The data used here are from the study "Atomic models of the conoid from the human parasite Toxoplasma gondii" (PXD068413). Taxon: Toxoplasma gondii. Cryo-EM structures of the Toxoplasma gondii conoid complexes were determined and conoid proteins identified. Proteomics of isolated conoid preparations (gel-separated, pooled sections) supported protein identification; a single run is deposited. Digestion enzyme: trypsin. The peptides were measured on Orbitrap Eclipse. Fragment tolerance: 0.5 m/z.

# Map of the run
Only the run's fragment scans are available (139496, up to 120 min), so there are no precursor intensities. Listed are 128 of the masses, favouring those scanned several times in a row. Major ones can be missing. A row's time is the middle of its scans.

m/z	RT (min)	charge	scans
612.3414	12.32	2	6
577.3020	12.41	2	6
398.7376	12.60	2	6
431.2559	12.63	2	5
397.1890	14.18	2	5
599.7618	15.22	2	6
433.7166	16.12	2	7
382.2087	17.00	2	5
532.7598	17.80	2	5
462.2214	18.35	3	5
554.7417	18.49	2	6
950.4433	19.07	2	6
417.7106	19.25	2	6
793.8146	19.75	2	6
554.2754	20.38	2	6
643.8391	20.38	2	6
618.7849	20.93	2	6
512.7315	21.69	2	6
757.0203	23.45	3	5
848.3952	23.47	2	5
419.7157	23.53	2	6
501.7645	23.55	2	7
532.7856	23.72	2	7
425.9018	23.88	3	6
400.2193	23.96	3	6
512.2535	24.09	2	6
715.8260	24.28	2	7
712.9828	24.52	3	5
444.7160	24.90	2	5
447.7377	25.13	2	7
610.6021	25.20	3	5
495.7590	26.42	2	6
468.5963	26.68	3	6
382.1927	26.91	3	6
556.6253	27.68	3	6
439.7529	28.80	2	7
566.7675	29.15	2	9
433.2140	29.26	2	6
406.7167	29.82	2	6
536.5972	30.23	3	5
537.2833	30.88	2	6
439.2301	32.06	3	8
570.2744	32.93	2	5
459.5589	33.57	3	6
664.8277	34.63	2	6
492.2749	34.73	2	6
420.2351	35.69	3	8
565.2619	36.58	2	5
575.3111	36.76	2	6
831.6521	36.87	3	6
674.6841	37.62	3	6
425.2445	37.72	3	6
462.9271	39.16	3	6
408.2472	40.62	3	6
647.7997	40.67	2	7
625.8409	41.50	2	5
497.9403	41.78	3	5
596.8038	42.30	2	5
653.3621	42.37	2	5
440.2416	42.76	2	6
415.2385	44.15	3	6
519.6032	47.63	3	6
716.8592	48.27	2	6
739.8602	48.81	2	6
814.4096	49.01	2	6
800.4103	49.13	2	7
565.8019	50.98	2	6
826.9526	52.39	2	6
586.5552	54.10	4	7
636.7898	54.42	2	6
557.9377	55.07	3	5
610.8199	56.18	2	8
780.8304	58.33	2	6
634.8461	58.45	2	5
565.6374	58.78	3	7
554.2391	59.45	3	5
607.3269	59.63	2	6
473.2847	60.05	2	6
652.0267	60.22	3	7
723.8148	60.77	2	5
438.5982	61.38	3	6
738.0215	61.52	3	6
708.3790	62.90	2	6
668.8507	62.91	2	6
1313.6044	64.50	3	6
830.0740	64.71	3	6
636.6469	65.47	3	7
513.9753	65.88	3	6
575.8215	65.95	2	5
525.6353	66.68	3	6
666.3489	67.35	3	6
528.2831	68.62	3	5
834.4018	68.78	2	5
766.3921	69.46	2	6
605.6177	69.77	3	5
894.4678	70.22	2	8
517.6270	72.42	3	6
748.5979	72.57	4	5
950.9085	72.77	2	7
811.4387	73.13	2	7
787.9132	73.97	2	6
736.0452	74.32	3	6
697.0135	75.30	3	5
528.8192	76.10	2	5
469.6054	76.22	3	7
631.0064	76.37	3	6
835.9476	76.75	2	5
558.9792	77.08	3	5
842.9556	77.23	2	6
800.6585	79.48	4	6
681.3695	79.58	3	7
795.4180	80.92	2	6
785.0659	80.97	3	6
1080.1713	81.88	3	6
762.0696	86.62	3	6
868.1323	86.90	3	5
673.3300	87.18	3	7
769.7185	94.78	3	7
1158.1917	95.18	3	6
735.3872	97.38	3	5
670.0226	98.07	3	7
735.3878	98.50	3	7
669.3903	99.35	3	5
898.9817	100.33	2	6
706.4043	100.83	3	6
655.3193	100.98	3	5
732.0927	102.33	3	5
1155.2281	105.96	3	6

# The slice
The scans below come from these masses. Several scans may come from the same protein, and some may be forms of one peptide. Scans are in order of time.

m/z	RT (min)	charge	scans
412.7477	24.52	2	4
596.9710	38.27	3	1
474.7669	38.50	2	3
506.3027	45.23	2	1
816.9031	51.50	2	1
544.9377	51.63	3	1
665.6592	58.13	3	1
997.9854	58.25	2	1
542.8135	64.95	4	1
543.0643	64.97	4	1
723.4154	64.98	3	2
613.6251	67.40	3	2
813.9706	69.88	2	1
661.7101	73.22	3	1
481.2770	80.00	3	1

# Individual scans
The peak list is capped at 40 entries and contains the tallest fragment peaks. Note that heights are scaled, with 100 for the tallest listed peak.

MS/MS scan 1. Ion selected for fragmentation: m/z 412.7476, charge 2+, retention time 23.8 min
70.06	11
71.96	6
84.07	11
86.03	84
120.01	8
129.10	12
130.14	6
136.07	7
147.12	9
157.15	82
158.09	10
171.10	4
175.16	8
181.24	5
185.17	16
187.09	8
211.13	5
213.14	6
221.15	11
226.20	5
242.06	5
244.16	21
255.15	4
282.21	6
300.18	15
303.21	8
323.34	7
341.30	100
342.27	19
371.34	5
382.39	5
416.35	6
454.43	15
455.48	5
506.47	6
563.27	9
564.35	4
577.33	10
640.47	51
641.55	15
Putative peptide: ALGELPPK 0.99
From: Integral membrane protein, DUF56 family protein, putative (TGME49_315930, A0A125YV30)
Identified fragments:
Imm-P	70.06
Imm-L/I	86.03
y_1-H2O	129.10
y_1	147.12
a_2	157.15
b_2	185.17
y_2-H2O	226.20
b_3	242.06
y_2	244.16
y_3-H2O	323.34
y_3	341.30
b_4	371.34
y_4	454.43
y_4 isotope	455.48
y_6	640.47
y_6 isotope	641.55

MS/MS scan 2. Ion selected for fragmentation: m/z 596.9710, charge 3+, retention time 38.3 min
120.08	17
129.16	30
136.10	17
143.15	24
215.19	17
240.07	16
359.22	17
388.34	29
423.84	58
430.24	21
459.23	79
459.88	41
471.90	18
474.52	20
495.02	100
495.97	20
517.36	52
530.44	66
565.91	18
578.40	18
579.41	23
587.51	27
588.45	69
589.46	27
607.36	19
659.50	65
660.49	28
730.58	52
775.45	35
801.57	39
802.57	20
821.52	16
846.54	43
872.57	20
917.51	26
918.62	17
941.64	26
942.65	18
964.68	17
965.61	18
Putative peptide: REGYTPAAAAAAAASASPR 0.99
From: Transmembrane protein (TGME49_305810, S8G6T6)
Identified fragments:
a_1	129.16
Imm-Y	136.10
y_3	359.22
b_7++	388.34
b_8++	423.84
y_4	430.24
b_9++	459.23
b_10++	495.02
y_5	517.36
b_11++	530.44
b_12++	565.91
a_5	579.41
y_6	588.45
y_6 isotope	589.46
b_5	607.36
y_7	659.50
y_7 isotope	660.49
y_8	730.58
b_7	775.45
y_9	801.57
y_9 isotope	802.57
b_8	846.54
y_10	872.57
b_9	917.51
b_9 isotope	918.62

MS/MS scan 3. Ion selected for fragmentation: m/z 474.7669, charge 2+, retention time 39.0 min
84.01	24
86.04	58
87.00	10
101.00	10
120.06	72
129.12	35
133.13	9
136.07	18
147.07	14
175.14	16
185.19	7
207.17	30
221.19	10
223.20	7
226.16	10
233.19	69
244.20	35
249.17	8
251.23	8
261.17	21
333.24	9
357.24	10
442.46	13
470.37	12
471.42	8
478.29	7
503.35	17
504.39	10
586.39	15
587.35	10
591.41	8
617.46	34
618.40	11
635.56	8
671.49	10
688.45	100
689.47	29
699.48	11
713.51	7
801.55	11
Putative peptide: FLANGLTGR 0.99
From: Integral membrane protein, DUF56 family protein, putative (TGME49_315930, A0A125YV30)
Identified fragments:
Imm-L/I	86.04
y_1	175.14
a_2	233.19
b_2	261.17
y_3	333.24
y_5 or b_5	503.35
y_6	617.46
y_6 isotope	618.40
y_7-NH3	671.49
y_7	688.45
y_7 isotope	689.47
b_7-H2O	699.48
y_8	801.55

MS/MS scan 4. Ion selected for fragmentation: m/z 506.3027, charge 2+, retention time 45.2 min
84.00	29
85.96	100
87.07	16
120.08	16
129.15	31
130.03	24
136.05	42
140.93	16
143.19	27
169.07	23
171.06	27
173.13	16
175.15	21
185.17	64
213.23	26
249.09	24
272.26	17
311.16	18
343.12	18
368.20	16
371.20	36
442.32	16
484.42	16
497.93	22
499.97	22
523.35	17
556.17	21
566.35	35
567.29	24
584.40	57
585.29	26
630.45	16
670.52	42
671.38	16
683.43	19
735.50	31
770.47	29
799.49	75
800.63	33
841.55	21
Putative peptide: GLASVGALAPR 0.99
From: Myb family DNA-binding domain-containing protein (TGME49_203950, S8F903)
Identified fragments:
Imm-L/I	85.96
a_2	143.19
b_2	171.06
y_1	175.15
y_2	272.26
b_4-H2O	311.16
y_3	343.12
y_6	584.40
y_6 isotope	585.29
y_7	683.43
y_8	770.47
y_9	841.55

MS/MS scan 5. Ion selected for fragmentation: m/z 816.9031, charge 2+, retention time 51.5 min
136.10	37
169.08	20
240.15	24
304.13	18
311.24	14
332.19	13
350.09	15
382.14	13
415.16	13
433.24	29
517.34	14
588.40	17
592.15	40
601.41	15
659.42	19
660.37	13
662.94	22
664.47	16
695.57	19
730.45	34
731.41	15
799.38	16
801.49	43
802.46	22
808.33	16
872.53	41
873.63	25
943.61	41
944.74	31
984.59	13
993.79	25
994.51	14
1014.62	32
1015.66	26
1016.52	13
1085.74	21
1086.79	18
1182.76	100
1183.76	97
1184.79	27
Against scan 2, this peptide measures about 156.10 Da lighter. The peaks in common include scan 2's y_5, y_6, y_7, y_8, y_9 and y_10.
Putative peptide: EGYTPAAAAAAAASASPR 0.99
From: Transmembrane protein (TGME49_305810, S8G6T6)
Identified fragments:
Imm-Y	136.10
b_2-H2O	169.08
b_3-H2O	332.19
b_3	350.09
b_4-H2O	433.24
y_5	517.34
y_6	588.40
y_14++	592.15
b_6-H2O	601.41
y_7	659.42
y_8	730.45
y_8 isotope	731.41
y_9	801.49
y_9 isotope	802.46
y_10	872.53
y_10 isotope	873.63
y_11	943.61
y_11 isotope	944.74
y_12	1014.62
y_12 isotope	1015.66
y_13	1085.74
y_13 isotope	1086.79
y_14	1182.76

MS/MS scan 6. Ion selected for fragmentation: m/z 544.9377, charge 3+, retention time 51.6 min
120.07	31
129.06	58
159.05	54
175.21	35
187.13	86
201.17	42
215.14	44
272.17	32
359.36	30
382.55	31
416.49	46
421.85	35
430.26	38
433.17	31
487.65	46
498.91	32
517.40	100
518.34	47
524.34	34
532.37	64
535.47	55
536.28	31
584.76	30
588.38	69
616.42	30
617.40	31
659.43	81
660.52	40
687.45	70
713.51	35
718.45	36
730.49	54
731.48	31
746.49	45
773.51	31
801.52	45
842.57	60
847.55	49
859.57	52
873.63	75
The same neutral mass as scan 5, at another charge and at about the same time. The peaks in common include scan 5's y_5, y_6, y_7, y_8 and y_9.
Putative peptide: EGYTPAAAAAAAASASPR 0.99
From: Transmembrane protein (TGME49_305810, S8G6T6)
Identified fragments:
a_2	159.05
y_1	175.21
b_2	187.13
y_2	272.17
y_3	359.36
y_4	430.26
y_5	517.40
y_5 isotope	518.34
y_6	588.38
y_7	659.43
y_7 isotope	660.52
y_8	730.49
y_8 isotope	731.48
y_9	801.52

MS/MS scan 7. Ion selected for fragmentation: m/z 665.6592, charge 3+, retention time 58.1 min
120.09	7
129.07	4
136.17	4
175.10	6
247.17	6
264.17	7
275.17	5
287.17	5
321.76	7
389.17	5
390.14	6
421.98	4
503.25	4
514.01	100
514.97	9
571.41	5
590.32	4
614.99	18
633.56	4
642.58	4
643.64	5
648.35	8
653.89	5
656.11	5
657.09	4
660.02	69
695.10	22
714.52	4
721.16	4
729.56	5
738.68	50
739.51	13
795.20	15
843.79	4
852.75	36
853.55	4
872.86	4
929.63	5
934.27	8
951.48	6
Putative peptide: QYDLSC[Carbamidomethyl]SDPATDIVVRR 0.99
From: Integral membrane protein, DUF56 family protein, putative (TGME49_315930, A0A125YV30)
Identified fragments:
Imm-Y	136.17
y_1	175.10
a_2	264.17
b_2-NH3	275.17
y_5++	321.76
b_3-H2O	389.17
b_3-NH3	390.14
b_4-NH3	503.25
y_9++	514.01
y_10++	571.41
b_5-NH3	590.32
y_11++	614.99
y_5	642.58
parent-H2O+++	660.02
y_12++	695.10
y_13++	738.68
y_14++	795.20
y_15++	852.75
y_8	929.63

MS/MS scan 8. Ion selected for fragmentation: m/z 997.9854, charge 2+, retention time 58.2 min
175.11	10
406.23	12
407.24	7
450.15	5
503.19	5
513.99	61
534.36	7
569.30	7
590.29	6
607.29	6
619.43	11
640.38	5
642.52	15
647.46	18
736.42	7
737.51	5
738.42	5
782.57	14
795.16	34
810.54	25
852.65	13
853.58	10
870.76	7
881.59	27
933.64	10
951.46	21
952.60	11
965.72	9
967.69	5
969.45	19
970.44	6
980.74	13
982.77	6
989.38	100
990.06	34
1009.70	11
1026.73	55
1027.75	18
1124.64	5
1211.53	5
Same neutral mass as scan 7, in a different charge state and at about the same time. Recurring here: that scan's y_1, y_5, y_9++, y_13++, y_14++ and y_15++.
Putative peptide: QYDLSC[Carbamidomethyl]SDPATDIVVRR 0.99
From: Integral membrane protein, DUF56 family protein, putative (TGME49_315930, A0A125YV30)
Identified fragments:
y_1	175.11
b_4-NH3	503.19
y_9++	513.99
b_5-NH3	590.29
b_5	607.29
y_5	642.52
y_13++	738.42
y_14++	795.16
y_15++	852.65
b_8-H2O	951.46
b_8-H2O isotope	952.60
b_8	969.45
b_8 isotope	970.44
parent-H2O++	989.38
y_9-NH3	1009.70
y_9	1026.73
y_9 isotope	1027.75
y_10-NH3	1124.64

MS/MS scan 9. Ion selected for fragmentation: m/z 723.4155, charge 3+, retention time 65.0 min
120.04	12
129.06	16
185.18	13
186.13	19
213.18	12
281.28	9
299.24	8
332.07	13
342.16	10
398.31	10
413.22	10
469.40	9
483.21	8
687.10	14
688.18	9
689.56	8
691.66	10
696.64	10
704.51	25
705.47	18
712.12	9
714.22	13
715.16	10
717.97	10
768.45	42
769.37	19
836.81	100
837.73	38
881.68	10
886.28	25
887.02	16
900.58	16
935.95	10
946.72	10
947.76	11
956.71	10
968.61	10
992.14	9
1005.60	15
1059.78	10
Putative peptide: GKLVVPSDISLLEEKQTVGR 0.90
From: Integral membrane protein, DUF56 family protein, putative (TGME49_315930, A0A125YV30)
Identified fragments:
b_2	186.13
b_3	299.24
b_4	398.31
a_5	469.40
y_12++	687.10
y_19+++	704.51
a_8	768.45
y_15++	836.81
y_16++	886.28
y_17++	935.95
y_8	946.72
y_18++	992.14
y_9	1059.78

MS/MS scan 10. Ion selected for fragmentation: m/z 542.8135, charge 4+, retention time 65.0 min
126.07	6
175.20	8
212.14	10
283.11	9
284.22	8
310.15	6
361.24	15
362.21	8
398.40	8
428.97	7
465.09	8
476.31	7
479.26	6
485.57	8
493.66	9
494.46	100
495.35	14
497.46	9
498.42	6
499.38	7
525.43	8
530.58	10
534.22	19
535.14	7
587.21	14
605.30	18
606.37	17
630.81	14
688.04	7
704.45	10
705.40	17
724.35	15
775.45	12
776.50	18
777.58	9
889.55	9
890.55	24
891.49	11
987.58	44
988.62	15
Putative peptide: GKLVVPSDISLLEEKQTVGR 0.90
From: Integral membrane protein, DUF56 family protein, putative (TGME49_315930, A0A125YV30)
Identified fragments:
y_1	175.20
b_4	398.40
b_5-H2O	479.26
b_14+++	494.46
b_5	497.46
y_9++	530.58
y_10++	587.21
y_11++	630.81
y_19+++	704.45

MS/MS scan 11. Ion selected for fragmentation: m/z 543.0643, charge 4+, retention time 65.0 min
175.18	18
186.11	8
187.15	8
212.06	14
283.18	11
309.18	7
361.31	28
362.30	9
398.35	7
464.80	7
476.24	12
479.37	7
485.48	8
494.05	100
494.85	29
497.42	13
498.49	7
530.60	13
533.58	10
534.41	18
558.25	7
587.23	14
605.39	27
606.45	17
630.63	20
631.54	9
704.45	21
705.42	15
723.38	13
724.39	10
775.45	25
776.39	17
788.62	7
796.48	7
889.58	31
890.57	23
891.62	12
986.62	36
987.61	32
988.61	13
Putative peptide: GKLVVPSDISLLEEKQTVGR with an M+1 precursor 0.85
From: Integral membrane protein, DUF56 family protein, putative (TGME49_315930, A0A125YV30)
Identified fragments:
y_1	175.18
b_2	186.11
b_4	398.35
b_5-H2O	479.37
b_5	497.42
y_9++	530.60
y_15+++	558.25
y_10++	587.23
y_11++	630.63
y_19+++	704.45
b_8	796.48

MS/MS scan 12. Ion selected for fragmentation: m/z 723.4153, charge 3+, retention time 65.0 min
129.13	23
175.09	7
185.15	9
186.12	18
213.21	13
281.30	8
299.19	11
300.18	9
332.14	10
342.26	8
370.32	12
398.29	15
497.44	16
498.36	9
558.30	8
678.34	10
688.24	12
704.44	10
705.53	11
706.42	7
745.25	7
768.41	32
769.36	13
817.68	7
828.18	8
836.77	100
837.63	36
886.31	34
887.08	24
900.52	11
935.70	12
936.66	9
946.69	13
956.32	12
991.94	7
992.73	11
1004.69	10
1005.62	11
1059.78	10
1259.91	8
Same precursor as scan 9 and at about the same time. The peaks in common include scan 9's b_4, y_8, y_9, y_15++, y_16++, y_17++, y_18++ and y_19+++.
Putative peptide: GKLVVPSDISLLEEKQTVGR 0.99
From: Integral membrane protein, DUF56 family protein, putative (TGME49_315930, A0A125YV30)
Identified fragments:
y_1	175.09
b_2	186.12
b_3	299.19
a_4	370.32
b_4	398.29
b_5	497.44
y_15+++	558.30
y_6	688.24
y_19+++	704.44
a_8	768.41
y_7	817.68
y_15++	836.77
y_16++	886.31
y_17++	935.70
y_8	946.69
y_18++	991.94
y_9	1059.78
y_11	1259.91

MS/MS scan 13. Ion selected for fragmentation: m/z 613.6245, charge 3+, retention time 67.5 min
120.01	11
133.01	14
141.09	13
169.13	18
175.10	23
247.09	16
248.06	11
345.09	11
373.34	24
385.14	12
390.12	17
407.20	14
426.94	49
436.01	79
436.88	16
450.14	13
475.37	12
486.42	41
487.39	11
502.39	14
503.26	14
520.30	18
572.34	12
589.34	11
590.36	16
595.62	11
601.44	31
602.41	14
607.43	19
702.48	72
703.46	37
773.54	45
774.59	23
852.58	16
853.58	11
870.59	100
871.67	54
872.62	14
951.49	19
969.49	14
Relative to scan 7, this peptide measures about 156.10 Da lighter. The peaks in common include scan 7's y_1. Shifted by that mass, divided by the ion's charge: scan 7's y_5 to 486.42 (y_4 here), y_8 to 773.54 (y_7 here), y_9++ to 436.01 (y_8++ here).
Putative peptide: QYDLSC[Carbamidomethyl]SDPATDIVVR 0.99
From: Integral membrane protein, DUF56 family protein, putative (TGME49_315930, A0A125YV30)
Identified fragments:
y_1	175.10
y_3	373.34
b_3-NH3	390.12
b_3	407.20
y_8-H2O++	426.94
y_8++	436.01
y_4	486.42
y_4 isotope	487.39
b_4-H2O	502.39
b_4-NH3	503.26
b_4	520.30
b_5-H2O	589.34
b_5-NH3	590.36
y_5	601.44
y_5 isotope	602.41
b_5	607.43
y_6	702.48
y_6 isotope	703.46
y_7	773.54
y_8-H2O	852.58
y_8	870.59
y_8 isotope	871.67
b_8	969.49

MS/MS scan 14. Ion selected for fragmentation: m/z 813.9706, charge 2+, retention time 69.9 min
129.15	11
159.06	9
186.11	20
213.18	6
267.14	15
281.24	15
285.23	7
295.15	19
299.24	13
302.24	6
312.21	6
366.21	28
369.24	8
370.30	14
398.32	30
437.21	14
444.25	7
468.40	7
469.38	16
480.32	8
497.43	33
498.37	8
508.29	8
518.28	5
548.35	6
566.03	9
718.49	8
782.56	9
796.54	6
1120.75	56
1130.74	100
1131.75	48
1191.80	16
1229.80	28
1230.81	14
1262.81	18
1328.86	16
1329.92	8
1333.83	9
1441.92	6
Compared with scan 12, the neutral mass is about 541.30 Da lighter. The peaks in common include scan 12's b_2, b_3, b_4 and b_5. Moved by the same mass, divided by the ion's charge: scan 12's y_9 to 518.28 (y_4 here), y_11 to 718.49 (y_6 here), y_15++ to 566.03 (y_10++ here).
Putative peptide: GKLVVPSDISLLEEK 0.99
From: Integral membrane protein, DUF56 family protein, putative (TGME49_315930, A0A125YV30)
Identified fragments:
y_1-H2O	129.15
b_2	186.11
b_3-H2O	281.24
b_3	299.24
a_4	370.30
b_4	398.32
a_5	469.38
b_5-NH3	480.32
b_5	497.43
b_5 isotope	498.37
y_9-H2O++	508.29
y_4	518.28
y_10++	566.03
y_6	718.49
b_8	796.54
y_10	1130.74
y_10 isotope	1131.75
y_11	1229.80
y_11 isotope	1230.81
y_12	1328.86
y_12 isotope	1329.92
b_13-H2O	1333.83
y_13	1441.92

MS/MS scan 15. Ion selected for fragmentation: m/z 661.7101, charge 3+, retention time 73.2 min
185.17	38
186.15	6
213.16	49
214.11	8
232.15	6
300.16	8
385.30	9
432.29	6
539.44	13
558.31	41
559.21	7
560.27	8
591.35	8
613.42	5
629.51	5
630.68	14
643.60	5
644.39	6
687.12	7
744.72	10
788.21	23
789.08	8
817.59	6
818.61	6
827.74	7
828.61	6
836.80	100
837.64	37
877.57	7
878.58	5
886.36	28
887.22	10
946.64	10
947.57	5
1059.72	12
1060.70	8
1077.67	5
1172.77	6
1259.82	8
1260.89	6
Compared with scan 12, this peptide measures about 185.12 Da lighter. Shared peaks include scan 12's y_7, y_8, y_9, y_11, y_15++, y_15+++ and y_16++. Shifted by that mass: scan 12's b_4 to 213.16 (b_2 here).
Putative peptide: LVVPSDISLLEEKQTVGR 0.99
From: Integral membrane protein, DUF56 family protein, putative (TGME49_315930, A0A125YV30)
Identified fragments:
a_2	185.17
b_2	213.16
y_2	232.15
y_4	432.29
y_15+++	558.31
y_5	560.27
y_16+++	591.35
y_11++	630.68
y_12++	687.12
y_13++	744.72
y_14++	788.21
y_7	817.59
y_15++	836.80
y_16++	886.36
y_8	946.64
y_8 isotope	947.57
y_9	1059.72
y_9 isotope	1060.70
y_10	1172.77
y_11	1259.82
y_11 isotope	1260.89

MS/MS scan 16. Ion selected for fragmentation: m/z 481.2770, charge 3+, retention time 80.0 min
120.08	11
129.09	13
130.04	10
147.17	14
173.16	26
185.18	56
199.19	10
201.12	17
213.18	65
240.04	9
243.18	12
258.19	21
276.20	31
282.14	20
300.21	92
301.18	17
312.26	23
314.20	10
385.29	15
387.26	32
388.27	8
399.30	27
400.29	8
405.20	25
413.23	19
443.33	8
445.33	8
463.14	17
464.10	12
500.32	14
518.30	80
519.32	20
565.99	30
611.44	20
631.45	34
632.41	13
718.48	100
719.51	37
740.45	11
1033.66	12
Compared with scan 14, the neutral mass is about 185.12 Da lighter. Recurring here: that scan's y_4, y_6 and y_10++. Moved by the same mass: that scan's b_4 to 213.18 (b_2 here), b_5 to 312.26 (b_3 here), b_8 to 611.44 (b_6 here).
Putative peptide: LVVPSDISLLEEK 0.99
From: Integral membrane protein, DUF56 family protein, putative (TGME49_315930, A0A125YV30)
Identified fragments:
y_1-H2O	129.09
y_1	147.17
a_2	185.18
b_2	213.18
y_2-H2O	258.19
y_2	276.20
b_3	312.26
y_3-H2O	387.26
y_3-H2O isotope	388.27
y_3	405.20
b_9++	463.14
y_4-H2O	500.32
y_4	518.30
y_10++	565.99
b_6	611.44
y_5	631.45
y_5 isotope	632.41
y_6	718.48
y_6 isotope	719.51
y_9	1033.66

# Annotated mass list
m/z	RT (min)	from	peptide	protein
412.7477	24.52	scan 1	ALGELPPK	Integral membrane protein, DUF56 family protein, putative (A0A125YV30)
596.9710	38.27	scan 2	REGYTPAAAAAAAASASPR	Transmembrane protein (S8G6T6)
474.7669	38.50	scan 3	FLANGLTGR	Integral membrane protein, DUF56 family protein, putative (A0A125YV30)
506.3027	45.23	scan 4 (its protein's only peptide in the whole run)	GLASVGALAPR	Myb family DNA-binding domain-containing protein (S8F903) (rests on one peptide)
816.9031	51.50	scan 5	EGYTPAAAAAAAASASPR	Transmembrane protein (S8G6T6)
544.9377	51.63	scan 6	EGYTPAAAAAAAASASPR	Transmembrane protein (S8G6T6)
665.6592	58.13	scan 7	QYDLSC[Carbamidomethyl]SDPATDIVVRR	Integral membrane protein, DUF56 family protein, putative (A0A125YV30)
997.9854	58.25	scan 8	QYDLSC[Carbamidomethyl]SDPATDIVVRR	Integral membrane protein, DUF56 family protein, putative (A0A125YV30)
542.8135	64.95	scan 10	GKLVVPSDISLLEEKQTVGR	Integral membrane protein, DUF56 family protein, putative (A0A125YV30)
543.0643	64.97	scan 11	GKLVVPSDISLLEEKQTVGR with an M+1 precursor	Integral membrane protein, DUF56 family protein, putative (A0A125YV30)
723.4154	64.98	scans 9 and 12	GKLVVPSDISLLEEKQTVGR	Integral membrane protein, DUF56 family protein, putative (A0A125YV30)
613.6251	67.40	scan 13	QYDLSC[Carbamidomethyl]SDPATDIVVR	Integral membrane protein, DUF56 family protein, putative (A0A125YV30)
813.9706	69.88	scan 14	GKLVVPSDISLLEEK	Integral membrane protein, DUF56 family protein, putative (A0A125YV30)
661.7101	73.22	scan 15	LVVPSDISLLEEKQTVGR	Integral membrane protein, DUF56 family protein, putative (A0A125YV30)
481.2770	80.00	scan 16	LVVPSDISLLEEK	Integral membrane protein, DUF56 family protein, putative (A0A125YV30)

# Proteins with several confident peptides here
- Scans 1, 3, 7, 8, 9, 10, 11, 12, 13, 14, 15 and 16: 8 peptides of Integral membrane protein, DUF56 family protein, putative (TGME49_315930, A0A125YV30). These scans cover residues 2-21, 58-74, 128-136 and 145-152 of its 157 residues.
- Scans 2, 5 and 6: 2 peptides of Transmembrane protein (TGME49_305810, S8G6T6). These scans cover residues 297-315 of its 407 residues.